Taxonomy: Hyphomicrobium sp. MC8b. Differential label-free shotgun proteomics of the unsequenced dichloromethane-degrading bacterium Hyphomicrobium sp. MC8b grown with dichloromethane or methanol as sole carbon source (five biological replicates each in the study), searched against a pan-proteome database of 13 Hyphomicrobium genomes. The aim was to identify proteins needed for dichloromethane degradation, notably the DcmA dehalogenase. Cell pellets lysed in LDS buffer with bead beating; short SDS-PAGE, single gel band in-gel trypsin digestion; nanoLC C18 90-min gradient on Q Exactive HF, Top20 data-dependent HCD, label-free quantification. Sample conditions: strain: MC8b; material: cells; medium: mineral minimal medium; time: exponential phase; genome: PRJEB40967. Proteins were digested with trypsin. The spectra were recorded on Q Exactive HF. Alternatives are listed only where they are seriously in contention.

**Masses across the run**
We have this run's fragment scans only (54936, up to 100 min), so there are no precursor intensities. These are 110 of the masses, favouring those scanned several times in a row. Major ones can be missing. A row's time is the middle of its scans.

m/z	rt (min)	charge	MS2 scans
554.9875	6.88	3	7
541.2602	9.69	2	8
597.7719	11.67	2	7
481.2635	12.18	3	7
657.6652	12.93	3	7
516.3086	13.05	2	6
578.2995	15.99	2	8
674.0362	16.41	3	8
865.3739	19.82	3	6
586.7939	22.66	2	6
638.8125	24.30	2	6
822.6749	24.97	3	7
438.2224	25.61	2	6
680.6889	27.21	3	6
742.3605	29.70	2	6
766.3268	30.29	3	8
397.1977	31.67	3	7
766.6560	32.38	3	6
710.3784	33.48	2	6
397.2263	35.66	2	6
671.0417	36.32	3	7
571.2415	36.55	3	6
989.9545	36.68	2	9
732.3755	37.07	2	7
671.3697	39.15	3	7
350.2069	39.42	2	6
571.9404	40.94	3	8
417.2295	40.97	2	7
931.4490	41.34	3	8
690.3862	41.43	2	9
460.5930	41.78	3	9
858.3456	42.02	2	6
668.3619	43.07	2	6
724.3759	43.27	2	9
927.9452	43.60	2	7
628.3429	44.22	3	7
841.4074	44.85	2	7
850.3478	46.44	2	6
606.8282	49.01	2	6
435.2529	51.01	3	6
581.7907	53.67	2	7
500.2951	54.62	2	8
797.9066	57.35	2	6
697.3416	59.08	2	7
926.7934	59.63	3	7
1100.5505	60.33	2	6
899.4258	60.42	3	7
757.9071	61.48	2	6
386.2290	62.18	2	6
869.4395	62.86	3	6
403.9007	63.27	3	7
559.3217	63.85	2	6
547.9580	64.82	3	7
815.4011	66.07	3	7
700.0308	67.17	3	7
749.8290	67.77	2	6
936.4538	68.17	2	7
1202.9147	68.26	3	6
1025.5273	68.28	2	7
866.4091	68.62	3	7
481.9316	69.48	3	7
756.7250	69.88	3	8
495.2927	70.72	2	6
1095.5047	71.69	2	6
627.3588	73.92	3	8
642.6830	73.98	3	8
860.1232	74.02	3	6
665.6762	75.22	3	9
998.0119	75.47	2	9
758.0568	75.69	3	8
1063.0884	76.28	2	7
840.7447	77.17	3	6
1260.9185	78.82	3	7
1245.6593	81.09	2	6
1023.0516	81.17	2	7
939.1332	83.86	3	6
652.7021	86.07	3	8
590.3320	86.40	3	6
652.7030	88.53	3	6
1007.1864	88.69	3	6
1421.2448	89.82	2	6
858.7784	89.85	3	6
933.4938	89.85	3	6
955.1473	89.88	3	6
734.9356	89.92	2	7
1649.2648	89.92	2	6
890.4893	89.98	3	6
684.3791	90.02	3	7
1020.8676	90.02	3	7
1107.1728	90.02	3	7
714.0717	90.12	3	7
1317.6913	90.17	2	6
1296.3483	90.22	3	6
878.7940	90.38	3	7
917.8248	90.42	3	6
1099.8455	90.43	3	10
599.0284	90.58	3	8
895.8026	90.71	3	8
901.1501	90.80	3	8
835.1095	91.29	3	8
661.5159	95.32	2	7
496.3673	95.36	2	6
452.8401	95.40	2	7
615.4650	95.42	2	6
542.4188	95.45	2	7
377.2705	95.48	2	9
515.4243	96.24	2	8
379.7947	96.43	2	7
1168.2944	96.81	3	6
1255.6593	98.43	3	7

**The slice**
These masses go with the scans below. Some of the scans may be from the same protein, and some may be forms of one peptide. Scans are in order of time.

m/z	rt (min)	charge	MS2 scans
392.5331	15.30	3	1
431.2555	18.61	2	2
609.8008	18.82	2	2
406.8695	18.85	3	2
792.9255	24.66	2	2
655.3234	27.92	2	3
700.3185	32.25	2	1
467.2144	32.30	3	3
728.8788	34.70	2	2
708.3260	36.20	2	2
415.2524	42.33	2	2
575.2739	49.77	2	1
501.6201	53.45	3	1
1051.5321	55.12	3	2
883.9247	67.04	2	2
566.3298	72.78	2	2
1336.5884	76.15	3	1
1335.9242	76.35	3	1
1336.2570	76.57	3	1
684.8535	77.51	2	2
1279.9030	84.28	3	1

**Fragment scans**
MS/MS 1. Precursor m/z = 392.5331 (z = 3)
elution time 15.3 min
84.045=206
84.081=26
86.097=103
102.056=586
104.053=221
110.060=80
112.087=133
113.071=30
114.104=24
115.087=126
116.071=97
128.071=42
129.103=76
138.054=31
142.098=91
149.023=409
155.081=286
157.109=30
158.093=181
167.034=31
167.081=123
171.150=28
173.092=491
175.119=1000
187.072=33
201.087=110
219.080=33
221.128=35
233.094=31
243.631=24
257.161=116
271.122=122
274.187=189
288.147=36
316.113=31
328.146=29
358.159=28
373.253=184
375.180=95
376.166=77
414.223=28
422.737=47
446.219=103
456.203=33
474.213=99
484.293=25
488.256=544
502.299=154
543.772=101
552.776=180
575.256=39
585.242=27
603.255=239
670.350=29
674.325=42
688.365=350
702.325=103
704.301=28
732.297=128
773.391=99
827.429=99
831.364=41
Labelled peaks: E-H2O immonium = 84.045, E immonium = 102.056, M immonium = 104.053, R-NH3 immonium = 112.087, y(1)-H2O = 157.109, y(1)-NH3 = 158.093, a(2) = 173.092, y(1) = 175.119, int GE = 187.072, b(2) = 201.087, y(2)-NH3 = 257.161, y(2) = 274.187, int MR = 288.147, int GEE = 316.113, int EEV = 358.159, y(3) = 373.253, y(7)-NH3^2 = 414.223, y(7)^2 = 422.737, int EMRG = 474.213, y(4)-H2O = 484.293, y(8)^2 = 488.256, y(4) = 502.299, y(9)-H2O^2 = 543.772, y(9)^2 = 552.776, y(6)-H2O = 670.350, y(6) = 688.365, y(7)-NH3 = 827.429
First choice: AEMRGEEVVR (0.99)

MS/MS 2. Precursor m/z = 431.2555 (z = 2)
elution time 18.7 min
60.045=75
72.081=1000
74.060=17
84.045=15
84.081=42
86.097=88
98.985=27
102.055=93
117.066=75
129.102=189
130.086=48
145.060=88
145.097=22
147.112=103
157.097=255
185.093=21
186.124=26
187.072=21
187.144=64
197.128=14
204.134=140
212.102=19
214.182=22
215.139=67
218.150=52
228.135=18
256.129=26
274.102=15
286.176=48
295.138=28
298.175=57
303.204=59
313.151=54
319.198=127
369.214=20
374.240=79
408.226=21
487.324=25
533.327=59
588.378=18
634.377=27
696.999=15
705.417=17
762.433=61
Labelled peaks: V immonium = 72.081, T immonium = 74.060, K-NH3 immonium = 84.081, L/I immonium = 86.097, a(2) = 129.102, y(1)-NH3 = 130.086, y(1) = 147.112, b(2) = 157.097, int TL-CO = 187.144, int TL-H2O = 197.128, int TL = 215.139, y(2) = 218.150, b(3) = 228.135, int LTA = 286.176, y(3) = 319.198, y(5) = 533.327, y(6) = 634.377, y(7) = 705.417, y(8) = 762.433
First choice: VGATTLTAK (0.99)

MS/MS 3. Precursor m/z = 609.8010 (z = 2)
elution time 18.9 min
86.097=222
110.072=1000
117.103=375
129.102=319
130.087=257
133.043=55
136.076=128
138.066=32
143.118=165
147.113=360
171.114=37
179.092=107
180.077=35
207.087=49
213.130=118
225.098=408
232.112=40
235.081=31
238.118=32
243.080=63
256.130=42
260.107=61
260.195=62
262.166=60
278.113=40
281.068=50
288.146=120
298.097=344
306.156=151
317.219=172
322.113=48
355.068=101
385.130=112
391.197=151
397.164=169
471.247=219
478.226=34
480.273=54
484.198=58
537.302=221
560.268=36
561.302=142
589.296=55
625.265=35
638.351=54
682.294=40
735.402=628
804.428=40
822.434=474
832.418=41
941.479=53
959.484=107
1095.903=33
Labelled peaks: L/I immonium = 86.097, H immonium = 110.072, y(1)-H2O = 129.102, y(1)-NH3 = 130.087, C(cam) immonium = 133.043, Y immonium = 136.076, int GL-CO = 143.118, y(1) = 147.113, int GL = 171.114, int HS-H2O = 207.087, int HS = 225.098, a(2) = 232.112, int PTG-H2O = 238.118, int PTG = 256.130, b(2) = 260.107, y(2) = 260.195, int GYG = 278.113, int C[+57.0215]H = 298.097, y(3) = 317.219, int C[+57.0215]HS = 385.130, int GYGL = 391.197, b(3) = 397.164, y(9)-H2O^2 = 471.247, y(4) = 480.273, b(4) = 484.198, y(5) = 537.302, y(10)^2 = 560.268, int PTGYGL = 589.296, y(6) = 638.351, b(6) = 682.294, y(7) = 735.402, y(8)-H2O = 804.428, y(8) = 822.434, y(9)-H2O = 941.479, y(9) = 959.484
First choice: VC[+57.0215]HSPTGYGLK (0.99)

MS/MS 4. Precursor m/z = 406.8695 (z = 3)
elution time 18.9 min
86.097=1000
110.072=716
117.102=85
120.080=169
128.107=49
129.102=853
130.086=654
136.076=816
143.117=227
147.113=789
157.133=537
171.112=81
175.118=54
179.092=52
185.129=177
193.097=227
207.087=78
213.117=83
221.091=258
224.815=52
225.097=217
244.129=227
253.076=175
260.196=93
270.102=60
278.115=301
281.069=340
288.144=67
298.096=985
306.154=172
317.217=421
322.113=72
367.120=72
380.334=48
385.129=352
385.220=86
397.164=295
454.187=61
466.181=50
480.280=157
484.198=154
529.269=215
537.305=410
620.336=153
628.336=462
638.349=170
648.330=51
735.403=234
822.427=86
The same neutral mass as scan 3, at another charge and at about the same time. Recurring here: that scan's y(1), y(2), y(3), y(4), y(5), y(6), y(7) and y(8).
Labelled peaks: L/I immonium = 86.097, H immonium = 110.072, y(1)-H2O = 129.102, y(1)-NH3 = 130.086, Y immonium = 136.076, int GL-CO = 143.117, y(1) = 147.113, int GL = 171.112, int GY-CO = 193.097, int HS-H2O = 207.087, int GY = 221.091, int HS = 225.097, y(2) = 260.196, int C[+57.0215]H-CO = 270.102, int GYG = 278.115, int C[+57.0215]H = 298.096, y(3) = 317.217, int C[+57.0215]HS-H2O = 367.120, int C[+57.0215]HS = 385.129, b(3) = 397.164, b(4)-H2O = 466.181, y(4) = 480.280, b(4) = 484.198, y(5) = 537.305, y(6)-H2O = 620.336, y(6) = 638.349, y(7) = 735.403, y(8) = 822.427
First choice: VC[+57.0215]HSPTGYGLK (0.99)

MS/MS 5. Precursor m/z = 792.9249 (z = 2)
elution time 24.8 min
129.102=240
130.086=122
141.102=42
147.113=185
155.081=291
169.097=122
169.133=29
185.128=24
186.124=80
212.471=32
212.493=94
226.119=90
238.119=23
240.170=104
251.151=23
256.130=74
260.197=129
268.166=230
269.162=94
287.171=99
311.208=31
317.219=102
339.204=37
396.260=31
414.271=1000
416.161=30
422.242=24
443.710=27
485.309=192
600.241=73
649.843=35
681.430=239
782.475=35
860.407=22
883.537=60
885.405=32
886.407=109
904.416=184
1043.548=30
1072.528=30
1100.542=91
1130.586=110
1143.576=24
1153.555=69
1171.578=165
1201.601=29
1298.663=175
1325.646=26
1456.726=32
Labelled peaks: y(1)-H2O = 129.102, y(1)-NH3 = 130.086, y(1) = 147.113, int PG = 155.081, b(2)-NH3 = 169.097, b(2) = 186.124, int APG = 226.119, int GTP-H2O = 238.119, int GTP = 256.130, y(2) = 260.197, int PVA = 268.166, b(3)-H2O = 269.162, b(3) = 287.171, y(3) = 317.219, int APGI = 339.204, y(4)-H2O = 396.260, y(4) = 414.271, int PASC[+57.0215] = 416.161, int PVAPG = 422.242, b(9)-H2O^2 = 443.710, y(5) = 485.309, y(13)^2 = 649.843, y(7) = 681.430, y(8) = 782.475, y(9) = 883.537, b(9)-H2O = 886.407, b(9) = 904.416, y(10) = 1043.548, b(11) = 1100.542, y(11) = 1130.586, a(12) = 1143.576, b(12)-H2O = 1153.555, b(12) = 1171.578, y(13) = 1298.663, b(14) = 1325.646, y(15) = 1456.726
First choice: KGTPASC[+57.0215]TTPVAPGIK (0.99)

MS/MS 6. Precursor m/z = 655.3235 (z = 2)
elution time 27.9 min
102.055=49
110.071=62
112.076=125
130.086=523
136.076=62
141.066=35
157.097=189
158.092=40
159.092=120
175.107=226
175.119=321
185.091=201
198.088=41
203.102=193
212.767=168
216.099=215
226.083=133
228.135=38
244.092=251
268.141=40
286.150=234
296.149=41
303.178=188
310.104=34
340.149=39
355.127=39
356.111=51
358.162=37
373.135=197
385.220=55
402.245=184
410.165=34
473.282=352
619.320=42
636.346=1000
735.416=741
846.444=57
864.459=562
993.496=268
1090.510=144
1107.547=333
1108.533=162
Labelled peaks: E immonium = 102.055, Y immonium = 136.076, y(1)-NH3 = 158.092, a(2) = 175.107, y(1) = 175.119, b(2)-H2O = 185.091, int TN-H2O = 198.088, b(2) = 203.102, int TN = 216.099, int NE-H2O = 226.083, int VQ = 228.135, int NE = 244.092, y(2)-NH3 = 286.150, y(2) = 303.178, int EEV-H2O = 340.149, int NEE-H2O = 355.127, int EEV = 358.162, int NEE = 373.135, y(3)-NH3 = 385.220, y(3) = 402.245, y(4) = 473.282, y(5)-NH3 = 619.320, y(5) = 636.346, y(6) = 735.416, y(7)-H2O = 846.444, y(7) = 864.459, y(8) = 993.496, y(9)-NH3 = 1090.510, y(9) = 1107.547
First choice: TTNEEVYAVQR (0.99)

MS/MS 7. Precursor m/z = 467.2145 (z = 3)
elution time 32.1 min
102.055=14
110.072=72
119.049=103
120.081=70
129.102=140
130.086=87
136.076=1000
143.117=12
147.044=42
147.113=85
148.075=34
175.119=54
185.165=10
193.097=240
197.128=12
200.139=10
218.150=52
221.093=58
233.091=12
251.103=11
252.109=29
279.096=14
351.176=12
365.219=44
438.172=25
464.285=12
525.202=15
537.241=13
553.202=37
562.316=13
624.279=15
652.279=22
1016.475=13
Labelled peaks: E immonium = 102.055, H immonium = 110.072, F immonium = 120.081, y(1)-H2O = 129.102, y(1)-NH3 = 130.086, Y immonium = 136.076, y(1) = 147.113, a(2) = 193.097, y(2)-H2O = 200.139, y(2) = 218.150, b(2) = 221.093, int YD-CO = 251.103, int NH = 252.109, int YD = 279.096, int NHV = 351.176, y(3) = 365.219, int GENH = 438.172, y(4) = 464.285, y(9) = 1016.475
First choice: YGYDGENHVFAK (0.99)

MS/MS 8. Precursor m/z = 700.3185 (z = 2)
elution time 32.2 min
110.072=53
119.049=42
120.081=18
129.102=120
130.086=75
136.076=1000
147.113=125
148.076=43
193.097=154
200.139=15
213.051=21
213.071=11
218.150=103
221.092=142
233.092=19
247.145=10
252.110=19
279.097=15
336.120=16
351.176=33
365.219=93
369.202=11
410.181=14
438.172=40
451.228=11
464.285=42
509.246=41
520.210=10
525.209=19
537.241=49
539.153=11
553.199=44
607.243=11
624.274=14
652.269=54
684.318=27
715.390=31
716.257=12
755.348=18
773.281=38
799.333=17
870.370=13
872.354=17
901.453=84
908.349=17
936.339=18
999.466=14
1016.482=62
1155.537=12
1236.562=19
The same neutral mass as scan 7, in a different charge state and at about the same time. Shared peaks include scan 7's b(2), y(1), y(2), y(3), y(4) and y(9).
Labelled peaks: H immonium = 110.072, F immonium = 120.081, y(1)-H2O = 129.102, y(1)-NH3 = 130.086, Y immonium = 136.076, y(1) = 147.113, a(2) = 193.097, y(2)-H2O = 200.139, y(2) = 218.150, b(2) = 221.092, int VF = 247.145, int NH = 252.110, int YD = 279.097, int GYD = 336.120, int NHV = 351.176, y(3) = 365.219, int GENH = 438.172, y(8)^2 = 451.228, y(4) = 464.285, y(6) = 715.390, y(8) = 901.453, a(8) = 908.349, b(8) = 936.339, y(9)-NH3 = 999.466, y(9) = 1016.482, y(11) = 1236.562
First choice: YGYDGENHVFAK (0.99)

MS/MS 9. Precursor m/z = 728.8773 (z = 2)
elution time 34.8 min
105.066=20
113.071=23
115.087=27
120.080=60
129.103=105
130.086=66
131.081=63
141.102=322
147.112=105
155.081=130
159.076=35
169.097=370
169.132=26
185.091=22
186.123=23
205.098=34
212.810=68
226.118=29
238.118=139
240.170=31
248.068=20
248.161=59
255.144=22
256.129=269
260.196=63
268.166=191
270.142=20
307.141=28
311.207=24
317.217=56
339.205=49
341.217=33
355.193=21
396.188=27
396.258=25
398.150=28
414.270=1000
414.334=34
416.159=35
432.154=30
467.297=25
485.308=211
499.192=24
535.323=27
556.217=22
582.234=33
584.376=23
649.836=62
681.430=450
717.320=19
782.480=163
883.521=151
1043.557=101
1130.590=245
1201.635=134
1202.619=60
Relative to scan 5, the neutral mass is about 128.10 Da lighter. Recurring here: that scan's y(4), y(5), y(7), y(8), y(9), y(10), y(11) and y(13)^2. Shifted by that mass: that scan's b(3) to 159.076 (b(2) here).
Labelled peaks: y(1)-H2O = 129.103, y(1)-NH3 = 130.086, a(2) = 131.081, int PA-CO = 141.102, y(1) = 147.112, int PG = 155.081, b(2) = 159.076, int PA = 169.097, int APG = 226.118, b(3)-H2O = 238.118, int SC[+57.0215] = 248.068, b(3) = 256.129, y(2) = 260.196, int PVA = 268.166, int TPA = 270.142, y(3) = 317.217, int APGI = 339.205, y(7)^2 = 341.217, b(5)-H2O = 396.188, y(4)-H2O = 396.258, y(4) = 414.270, int PASC[+57.0215] = 416.159, y(5) = 485.308, int PVAPGI = 535.323, b(6)-H2O = 556.217, y(6) = 584.376, y(13)^2 = 649.836, y(7) = 681.430, y(8) = 782.480, y(9) = 883.521, y(10) = 1043.557, y(11) = 1130.590, y(12) = 1201.635
First choice: GTPASC[+57.0215]TTPVAPGIK (0.99)

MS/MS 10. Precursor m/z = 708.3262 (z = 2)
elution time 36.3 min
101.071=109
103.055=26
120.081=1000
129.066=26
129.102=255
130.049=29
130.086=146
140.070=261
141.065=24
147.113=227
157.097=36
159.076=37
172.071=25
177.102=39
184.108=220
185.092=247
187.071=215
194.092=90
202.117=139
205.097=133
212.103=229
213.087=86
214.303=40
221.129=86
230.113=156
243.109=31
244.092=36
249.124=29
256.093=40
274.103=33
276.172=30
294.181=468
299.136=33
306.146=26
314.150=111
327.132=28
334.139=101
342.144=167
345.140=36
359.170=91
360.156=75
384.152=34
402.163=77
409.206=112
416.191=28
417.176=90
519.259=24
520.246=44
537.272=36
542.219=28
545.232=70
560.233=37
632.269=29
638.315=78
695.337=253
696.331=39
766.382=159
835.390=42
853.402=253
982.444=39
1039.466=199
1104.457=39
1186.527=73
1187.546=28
Labelled peaks: a(1) = 101.071, F immonium = 120.081, int AG = 129.066, y(1)-H2O = 129.102, y(1)-NH3 = 130.086, int SA-H2O = 141.065, y(1) = 147.113, int SA = 159.076, int FG-CO = 177.102, int GE = 187.071, a(2) = 202.117, int FG = 205.097, b(2)-H2O = 212.103, b(2)-NH3 = 213.087, int TF-CO = 221.129, b(2) = 230.113, int QD = 244.092, int TF = 249.124, int GES-H2O = 256.093, int GES = 274.103, y(2)-H2O = 276.172, y(2) = 294.181, int TFG = 306.146, int TQD-H2O = 327.132, int FGE = 334.139, int TQD = 345.140, b(3)-H2O = 359.170, b(3)-NH3 = 360.156, int GTQD = 402.163, y(3) = 409.206, b(4)-H2O = 416.191, b(4)-NH3 = 417.176, y(4)-H2O = 519.259, y(10)^2 = 520.246, y(4) = 537.272, b(5)-H2O = 545.232, b(6)-H2O = 632.269, y(5) = 638.315, y(6) = 695.337, y(7) = 766.382, y(8)-H2O = 835.390, y(8) = 853.402, y(9) = 982.444, y(10) = 1039.466, b(11)-H2O = 1104.457, y(11) = 1186.527
First choice: QTFGESAGTQDFK (0.99)

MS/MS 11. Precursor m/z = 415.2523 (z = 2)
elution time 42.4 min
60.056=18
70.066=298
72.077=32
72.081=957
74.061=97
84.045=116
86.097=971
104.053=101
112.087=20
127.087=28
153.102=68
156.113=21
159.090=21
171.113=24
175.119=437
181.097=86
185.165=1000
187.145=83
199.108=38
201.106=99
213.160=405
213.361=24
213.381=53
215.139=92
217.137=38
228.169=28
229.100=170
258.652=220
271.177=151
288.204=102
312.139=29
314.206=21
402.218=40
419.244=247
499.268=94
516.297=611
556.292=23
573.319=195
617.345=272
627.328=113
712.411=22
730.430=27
Labelled peaks: P immonium = 70.066, V immonium = 72.081, T immonium = 74.061, L/I immonium = 86.097, M immonium = 104.053, R-NH3 immonium = 112.087, int TP-CO = 171.113, y(1) = 175.119, int TP-H2O = 181.097, a(2) = 185.165, int LT-CO = 187.145, int TP = 199.108, int PM-CO = 201.106, b(2) = 213.160, int LT = 215.139, int PM = 229.100, y(4)^2 = 258.652, y(2)-NH3 = 271.177, y(2) = 288.204, b(3) = 314.206, y(3)-NH3 = 402.218, y(3) = 419.244, y(4)-NH3 = 499.268, y(4) = 516.297, y(5) = 617.345, y(6)-H2O = 712.411, y(6) = 730.430
First choice: VLTPMIR (0.99)

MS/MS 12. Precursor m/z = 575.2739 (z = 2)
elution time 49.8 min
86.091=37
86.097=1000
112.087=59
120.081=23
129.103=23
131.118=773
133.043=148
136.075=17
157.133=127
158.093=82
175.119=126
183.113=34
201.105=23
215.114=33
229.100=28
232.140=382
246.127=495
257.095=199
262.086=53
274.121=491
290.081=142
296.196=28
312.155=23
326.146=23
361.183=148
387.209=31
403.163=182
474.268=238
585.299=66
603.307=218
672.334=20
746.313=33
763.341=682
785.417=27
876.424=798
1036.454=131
Labelled peaks: L/I immonium = 86.097, R-NH3 immonium = 112.087, C(cam) immonium = 133.043, y(1)-NH3 = 158.093, y(1) = 175.119, y(2)-NH3 = 215.114, y(2) = 232.140, a(2) = 246.127, int C[+57.0215]E-CO = 262.086, b(2) = 274.121, int C[+57.0215]E = 290.081, y(3) = 361.183, b(3) = 387.209, int LC[+57.0215]E = 403.163, y(4) = 474.268, y(5)-H2O = 585.299, y(5) = 603.307, y(6)-NH3 = 746.313, y(6) = 763.341, y(7) = 876.424, y(8) = 1036.454
First choice: LC[+57.0215]LC[+57.0215]EIEGR (0.99)

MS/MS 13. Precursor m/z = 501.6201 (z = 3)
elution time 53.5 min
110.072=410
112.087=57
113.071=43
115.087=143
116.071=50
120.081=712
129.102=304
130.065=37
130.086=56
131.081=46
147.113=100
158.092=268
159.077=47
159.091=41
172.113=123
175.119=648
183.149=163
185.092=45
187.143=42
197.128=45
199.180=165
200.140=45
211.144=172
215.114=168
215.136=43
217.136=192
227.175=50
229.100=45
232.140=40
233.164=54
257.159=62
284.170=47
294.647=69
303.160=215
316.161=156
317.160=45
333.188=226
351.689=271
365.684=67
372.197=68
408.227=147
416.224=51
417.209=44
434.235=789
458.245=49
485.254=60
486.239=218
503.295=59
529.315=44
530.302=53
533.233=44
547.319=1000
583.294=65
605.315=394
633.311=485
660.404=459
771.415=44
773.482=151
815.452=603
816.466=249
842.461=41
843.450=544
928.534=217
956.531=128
Labelled peaks: R-NH3 immonium = 112.087, F immonium = 120.081, int TG-CO = 131.081, y(1)-NH3 = 158.092, int TG = 159.077, y(1) = 175.119, int PL-CO = 183.149, int LI-CO = 199.180, int PL = 211.144, y(2)-NH3 = 215.114, int LI = 227.175, y(2) = 232.140, y(3)-NH3 = 316.161, b(5)^2 = 317.160, y(3) = 333.188, b(6)^2 = 365.684, b(3) = 372.197, y(4)-H2O = 416.224, y(4)-NH3 = 417.209, y(4) = 434.235, a(4) = 458.245, b(4) = 486.239, y(5) = 547.319, a(5) = 605.315, b(5) = 633.311, y(6) = 660.404, y(7) = 773.482, a(7) = 815.452, b(7) = 843.450, a(8) = 928.534, b(8) = 956.531
First choice: SNR[+14.0157]NFPLILTTGR (0.85); else another sequence or form (0.15)

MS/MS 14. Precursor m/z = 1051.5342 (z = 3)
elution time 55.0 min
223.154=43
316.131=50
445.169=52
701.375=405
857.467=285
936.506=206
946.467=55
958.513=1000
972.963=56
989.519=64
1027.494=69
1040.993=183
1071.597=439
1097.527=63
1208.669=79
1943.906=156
Labelled peaks: b(2) = 316.131, b(3) = 445.169, y(6) = 701.375, y(8) = 857.467, y(9) = 958.513, b(7) = 989.519
First choice: WEEFIKRPEHSPEAMEPVTGVPAQMVR selected as M+2 (0.60); else another sequence or form (0.40)

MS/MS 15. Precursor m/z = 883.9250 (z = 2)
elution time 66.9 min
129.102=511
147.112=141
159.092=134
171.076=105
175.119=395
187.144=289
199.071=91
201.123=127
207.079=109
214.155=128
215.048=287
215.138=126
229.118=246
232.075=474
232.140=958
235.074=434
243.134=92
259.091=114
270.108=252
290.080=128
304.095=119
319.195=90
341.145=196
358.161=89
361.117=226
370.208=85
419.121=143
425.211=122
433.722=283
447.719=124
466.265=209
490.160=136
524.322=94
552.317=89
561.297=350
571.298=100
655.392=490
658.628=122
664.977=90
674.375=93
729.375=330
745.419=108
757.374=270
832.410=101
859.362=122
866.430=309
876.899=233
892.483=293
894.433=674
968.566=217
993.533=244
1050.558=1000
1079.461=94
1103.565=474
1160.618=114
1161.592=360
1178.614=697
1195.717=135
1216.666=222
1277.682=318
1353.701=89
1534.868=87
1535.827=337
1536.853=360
Labelled peaks: y(1) = 175.119, b(2) = 232.075, y(2) = 232.140, int EEV = 358.161, b(3) = 361.117, int C[+57.0215]EE = 419.121, b(4) = 490.160, y(5) = 561.297, y(7) = 745.419, y(8) = 892.483, y(9) = 993.533, y(10) = 1050.558, y(11)-NH3 = 1161.592, y(11) = 1178.614, y(12) = 1277.682
First choice: AC[+57.0215]EEVQGTFALTIDGR (0.99)

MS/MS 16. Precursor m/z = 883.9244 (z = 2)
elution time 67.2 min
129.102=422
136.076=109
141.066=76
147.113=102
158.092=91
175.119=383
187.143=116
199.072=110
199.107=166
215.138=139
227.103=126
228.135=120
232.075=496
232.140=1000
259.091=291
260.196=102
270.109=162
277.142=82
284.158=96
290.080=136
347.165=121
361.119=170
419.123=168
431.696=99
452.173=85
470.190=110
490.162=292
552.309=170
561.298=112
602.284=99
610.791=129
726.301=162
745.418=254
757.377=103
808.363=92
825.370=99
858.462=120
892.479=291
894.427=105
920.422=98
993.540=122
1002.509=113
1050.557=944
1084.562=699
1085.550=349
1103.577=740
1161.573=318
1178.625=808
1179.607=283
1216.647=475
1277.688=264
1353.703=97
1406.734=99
Same precursor as scan 15 and at about the same time. Shared peaks include that scan's y(2), y(5), y(7), y(8), y(9), y(10), y(11) and y(12).
Labelled peaks: y(1)-NH3 = 158.092, y(1) = 175.119, int LT-CO = 187.143, int LT = 215.138, int VQ = 228.135, b(2) = 232.075, y(2) = 232.140, int EE = 259.091, int C[+57.0215]E = 290.080, y(3) = 347.165, b(3) = 361.119, int C[+57.0215]EE = 419.123, b(4) = 490.162, y(5) = 561.298, y(7) = 745.418, y(8) = 892.479, y(9) = 993.540, y(10) = 1050.557, y(11)-NH3 = 1161.573, y(11) = 1178.625, y(12) = 1277.688, y(13) = 1406.734
First choice: AC[+57.0215]EEVQGTFALTIDGR (0.99)

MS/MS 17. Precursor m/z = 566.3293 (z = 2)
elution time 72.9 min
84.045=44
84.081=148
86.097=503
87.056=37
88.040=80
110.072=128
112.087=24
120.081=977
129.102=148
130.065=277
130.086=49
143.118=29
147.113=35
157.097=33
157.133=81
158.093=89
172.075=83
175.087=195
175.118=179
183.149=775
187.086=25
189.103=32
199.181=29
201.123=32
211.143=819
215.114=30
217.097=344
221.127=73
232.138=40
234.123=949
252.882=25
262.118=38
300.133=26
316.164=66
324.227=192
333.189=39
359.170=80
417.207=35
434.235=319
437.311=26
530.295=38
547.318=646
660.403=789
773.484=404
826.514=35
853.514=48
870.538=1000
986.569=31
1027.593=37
Against scan 13, this peptide measures about 371.19 Da lighter. Recurring here: that scan's y(1), y(2), y(3), y(4), y(5), y(6) and y(7). Moved by the same mass: scan 13's b(5) to 262.118 (b(2) here).
Labelled peaks: L/I immonium = 86.097, a(1) = 87.056, R-NH3 immonium = 112.087, F immonium = 120.081, y(1)-NH3 = 158.093, y(1) = 175.118, int PL-CO = 183.149, int PL = 211.143, y(2)-NH3 = 215.114, y(2) = 232.138, a(2) = 234.123, b(2) = 262.118, y(3)-NH3 = 316.164, int PLI = 324.227, y(3) = 333.189, b(3) = 359.170, y(4)-NH3 = 417.207, y(4) = 434.235, int PLIL = 437.311, y(5)-NH3 = 530.295, y(5) = 547.318, y(6) = 660.403, y(7) = 773.484, y(8)-NH3 = 853.514, y(8) = 870.538
First choice: NFPLILTTGR (0.99)

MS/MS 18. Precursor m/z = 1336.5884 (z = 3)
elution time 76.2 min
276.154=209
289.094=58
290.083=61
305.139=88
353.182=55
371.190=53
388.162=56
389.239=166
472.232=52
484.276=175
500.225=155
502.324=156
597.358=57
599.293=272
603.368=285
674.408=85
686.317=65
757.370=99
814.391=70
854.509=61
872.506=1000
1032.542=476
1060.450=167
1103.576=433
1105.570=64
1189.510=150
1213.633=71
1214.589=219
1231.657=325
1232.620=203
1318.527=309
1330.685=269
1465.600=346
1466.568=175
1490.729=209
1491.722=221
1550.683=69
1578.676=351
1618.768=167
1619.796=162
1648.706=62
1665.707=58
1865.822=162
Labelled peaks: y(2) = 276.154, int C[+57.0215]GA = 289.094, int PTAT = 371.190, int C[+57.0215]VQ = 388.162, y(3) = 389.239, a(5) = 472.232, int PTATL = 484.276, b(5) = 500.225, y(4) = 502.324, int PTATLI = 597.358, b(6) = 599.293, y(5) = 603.368, y(6) = 674.408, b(7) = 686.317, b(8) = 757.370, b(9) = 814.391, y(8)-H2O = 854.509, y(8) = 872.506, y(9) = 1032.542, y(10) = 1103.576, y(11)-H2O = 1213.633, y(11)-NH3 = 1214.589, y(11) = 1231.657, y(12) = 1330.685, y(13) = 1490.729, y(13) 13C = 1491.722, y(15) = 1618.768, b(16) = 1665.707, y(17) = 1865.822
First choice: GFASHVSAGM[+15.9949]DEEFLASEC[+57.0215]VSC[+57.0215]GAC[+57.0215]VQAC[+57.0215]PTATLIEK selected as M+2 (0.98)

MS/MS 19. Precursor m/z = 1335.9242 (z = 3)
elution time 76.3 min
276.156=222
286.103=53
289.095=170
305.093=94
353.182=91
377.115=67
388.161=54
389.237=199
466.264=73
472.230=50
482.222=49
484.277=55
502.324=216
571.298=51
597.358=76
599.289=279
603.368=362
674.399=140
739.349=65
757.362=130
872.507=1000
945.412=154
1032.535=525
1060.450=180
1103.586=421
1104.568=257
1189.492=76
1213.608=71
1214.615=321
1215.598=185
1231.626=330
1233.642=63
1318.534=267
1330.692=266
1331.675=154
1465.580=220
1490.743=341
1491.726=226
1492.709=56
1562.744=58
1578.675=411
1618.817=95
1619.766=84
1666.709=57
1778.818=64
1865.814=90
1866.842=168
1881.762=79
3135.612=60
Labelled peaks: y(2) = 276.156, int C[+57.0215]GA = 289.095, int SEC[+57.0215] = 377.115, int C[+57.0215]VQ = 388.161, y(3) = 389.237, b(5)-H2O = 482.222, int PTATL = 484.277, y(4) = 502.324, a(6) = 571.298, int PTATLI = 597.358, b(6) = 599.289, y(5) = 603.368, y(6) = 674.399, b(8)-H2O = 739.349, b(8) = 757.362, y(8) = 872.507, y(9) = 1032.535, y(10) = 1103.586, y(11)-H2O = 1213.608, y(11)-NH3 = 1214.615, y(11) = 1231.626, y(12) = 1330.692, y(13) = 1490.743, y(15) = 1618.817, y(16) = 1778.818, b(35)^2 = 1865.814, b(18) = 1881.762
First choice: GFASHVSAGM[+15.9949]DEEFLASEC[+57.0215]VSC[+57.0215]GAC[+57.0215]VQAC[+57.0215]PTATLIEK (0.90)

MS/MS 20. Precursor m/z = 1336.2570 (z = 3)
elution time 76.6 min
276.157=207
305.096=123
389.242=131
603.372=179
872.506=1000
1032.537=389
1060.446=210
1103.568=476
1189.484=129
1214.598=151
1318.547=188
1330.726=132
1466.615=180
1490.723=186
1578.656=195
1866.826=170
Labelled peaks: y(2) = 276.157, y(3) = 389.242, y(5) = 603.372, y(8) = 872.506, y(9) = 1032.537, y(10) = 1103.568, y(11)-NH3 = 1214.598, y(12) = 1330.726, y(13) = 1490.723
First choice: GFASHVSAGM[+15.9949]DEEFLASEC[+57.0215]VSC[+57.0215]GAC[+57.0215]VQAC[+57.0215]PTATLIEK selected as M+1 (0.50); else GFASH[+15.9949]VSAGMDEEFLASEC[+57.0215]VSC[+57.0215]GAC[+57.0215]VQAC[+57.0215]PTATLIEK selected as M+1 (0.10); else another sequence or form (0.40)
The doubt is over which residue is modified.

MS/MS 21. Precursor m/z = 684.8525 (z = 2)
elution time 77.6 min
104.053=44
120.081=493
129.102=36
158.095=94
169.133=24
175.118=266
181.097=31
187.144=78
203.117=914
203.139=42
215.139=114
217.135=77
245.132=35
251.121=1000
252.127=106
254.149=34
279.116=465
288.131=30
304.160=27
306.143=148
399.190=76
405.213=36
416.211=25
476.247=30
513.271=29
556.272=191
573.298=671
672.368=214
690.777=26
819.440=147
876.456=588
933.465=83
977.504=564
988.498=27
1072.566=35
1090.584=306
Labelled peaks: M immonium = 104.053, F immonium = 120.081, y(1)-NH3 = 158.095, y(1) = 175.118, int LT-CO = 187.144, int LT = 215.139, int ML-CO = 217.135, int ML = 245.132, a(2) = 251.121, b(2) = 279.116, int TGF-H2O = 288.131, y(2) = 304.160, int TGF = 306.143, int TGFV = 405.213, y(4) = 476.247, y(5)-NH3 = 556.272, y(5) = 573.298, y(6) = 672.368, y(7) = 819.440, y(8) = 876.456, y(9) = 977.504, y(10)-H2O = 1072.566, y(10) = 1090.584
First choice: FMLTGFVPTAER (0.99)

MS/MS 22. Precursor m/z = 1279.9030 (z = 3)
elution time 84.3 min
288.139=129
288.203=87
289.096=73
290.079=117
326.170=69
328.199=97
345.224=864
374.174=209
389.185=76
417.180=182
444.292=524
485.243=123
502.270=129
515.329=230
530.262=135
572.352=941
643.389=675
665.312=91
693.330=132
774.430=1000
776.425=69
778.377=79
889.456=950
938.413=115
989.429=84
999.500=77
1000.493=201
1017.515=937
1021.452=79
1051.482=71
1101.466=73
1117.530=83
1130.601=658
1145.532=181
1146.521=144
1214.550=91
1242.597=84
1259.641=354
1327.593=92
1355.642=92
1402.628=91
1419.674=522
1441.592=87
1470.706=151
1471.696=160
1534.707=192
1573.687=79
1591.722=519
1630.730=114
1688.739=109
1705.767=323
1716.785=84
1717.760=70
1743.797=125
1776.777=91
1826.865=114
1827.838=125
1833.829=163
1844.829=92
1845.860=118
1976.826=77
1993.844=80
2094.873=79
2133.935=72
Labelled peaks: b(3) = 288.139, y(2) = 288.203, int C[+57.0215]GA = 289.096, int C[+57.0215]E = 290.079, int PLD = 326.170, y(3)-NH3 = 328.199, y(3) = 345.224, int MEL = 374.174, a(4) = 389.185, b(4) = 417.180, y(4) = 444.292, a(5) = 502.270, y(5) = 515.329, b(5) = 530.262, y(6) = 572.352, y(7) = 643.389, b(6) = 693.330, y(8) = 774.430, y(9) = 889.456, y(10)-H2O = 999.500, y(10)-NH3 = 1000.493, y(10) = 1017.515, a(10) = 1117.530, y(11) = 1130.601, b(10) = 1145.532, b(11) = 1242.597, y(12) = 1259.641, y(13)-NH3 = 1402.628, y(13) = 1419.674, b(13) = 1470.706, y(14) = 1534.707, y(15) = 1591.722, b(14) = 1630.730, y(16)-NH3 = 1688.739, y(16) = 1705.767, b(15) = 1743.797, y(17) = 1776.777, b(16)-H2O = 1826.865, y(18) = 1833.829, y(19)-NH3 = 1976.826, y(19) = 1993.844
First choice: GVMELYISDHPLDC[+57.0215]LTC[+57.0215]GANGDC[+57.0215]ELQDMAGAVGLR (0.99)

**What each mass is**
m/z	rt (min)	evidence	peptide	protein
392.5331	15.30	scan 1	AEMRGEEVVR	a variant or close relative of Formate dehydrogenase alpha subunit (A0A1I7MZ81)
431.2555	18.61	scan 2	VGATTLTAK	Formate dehydrogenase alpha subunit (A0A1I7MZ81)
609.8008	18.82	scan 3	VC[+57.0215]HSPTGYGLK	Formate dehydrogenase alpha subunit (A0A1I7MZ81)
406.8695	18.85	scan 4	VC[+57.0215]HSPTGYGLK	Formate dehydrogenase alpha subunit (A0A1I7MZ81)
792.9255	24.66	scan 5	KGTPASC[+57.0215]TTPVAPGIK	a variant or close relative of Formate dehydrogenase alpha subunit (A0A1I7MZ81)
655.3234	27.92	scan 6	TTNEEVYAVQR	Formate dehydrogenase alpha subunit (A0A1I7MZ81)
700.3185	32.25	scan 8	YGYDGENHVFAK	Formate dehydrogenase alpha subunit (A0A1I7MZ81)
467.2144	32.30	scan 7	YGYDGENHVFAK	Formate dehydrogenase alpha subunit (A0A1I7MZ81)
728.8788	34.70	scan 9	GTPASC[+57.0215]TTPVAPGIK	Formate dehydrogenase alpha subunit (A0A1I7MZ81)
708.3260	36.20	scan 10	QTFGESAGTQDFK	Formate dehydrogenase alpha subunit (A0A1I7MZ81)
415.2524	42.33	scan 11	VLTPMIR	Formate dehydrogenase alpha subunit (A0A1I7MZ81)
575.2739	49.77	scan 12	LC[+57.0215]LC[+57.0215]EIEGR	Formate dehydrogenase alpha subunit (A0A1I7MZ81)
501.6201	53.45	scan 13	SNR[+14.0157]NFPLILTTGR	Formate dehydrogenase alpha subunit (A0A1I7MZ81)
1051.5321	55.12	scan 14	WEEFIKRPEHSPEAMEPVTGVPAQMVR selected as M+2 (uncertain)	a variant or close relative of Formate dehydrogenase alpha subunit (A0A1I7MZ81), if the peptide is right
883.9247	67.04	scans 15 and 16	AC[+57.0215]EEVQGTFALTIDGR	Formate dehydrogenase alpha subunit (A0A1I7MZ81)
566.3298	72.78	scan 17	NFPLILTTGR	Formate dehydrogenase alpha subunit (A0A1I7MZ81)
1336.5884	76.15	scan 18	GFASHVSAGM[+15.9949]DEEFLASEC[+57.0215]VSC[+57.0215]GAC[+57.0215]VQAC[+57.0215]PTATLIEK selected as M+2	Formate dehydrogenase alpha subunit (A0A1I7MZ81)
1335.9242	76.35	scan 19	GFASHVSAGM[+15.9949]DEEFLASEC[+57.0215]VSC[+57.0215]GAC[+57.0215]VQAC[+57.0215]PTATLIEK	Formate dehydrogenase alpha subunit (A0A1I7MZ81)
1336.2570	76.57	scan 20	GFASHVSAGM[+15.9949]DEEFLASEC[+57.0215]VSC[+57.0215]GAC[+57.0215]VQAC[+57.0215]PTATLIEK selected as M+1 (uncertain)	Formate dehydrogenase alpha subunit (A0A1I7MZ81), if the peptide is right
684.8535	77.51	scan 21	FMLTGFVPTAER	Formate dehydrogenase alpha subunit (A0A1I7MZ81)
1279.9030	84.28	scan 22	GVMELYISDHPLDC[+57.0215]LTC[+57.0215]GANGDC[+57.0215]ELQDMAGAVGLR	Formate dehydrogenase alpha subunit (A0A1I7MZ81)

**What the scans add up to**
- Scans 1, 2, 3, 4, 5, 6, 7, 8, 9, 10, 11, 12, 13, 15, 16, 17, 18, 19, 21 and 22: 16 peptides of Formate dehydrogenase alpha subunit (SAMN04488557_0828, A0A1I7MZ81, Hyphomicrobium facile) or of its close relatives. Scans 14 and 20 may belong here too.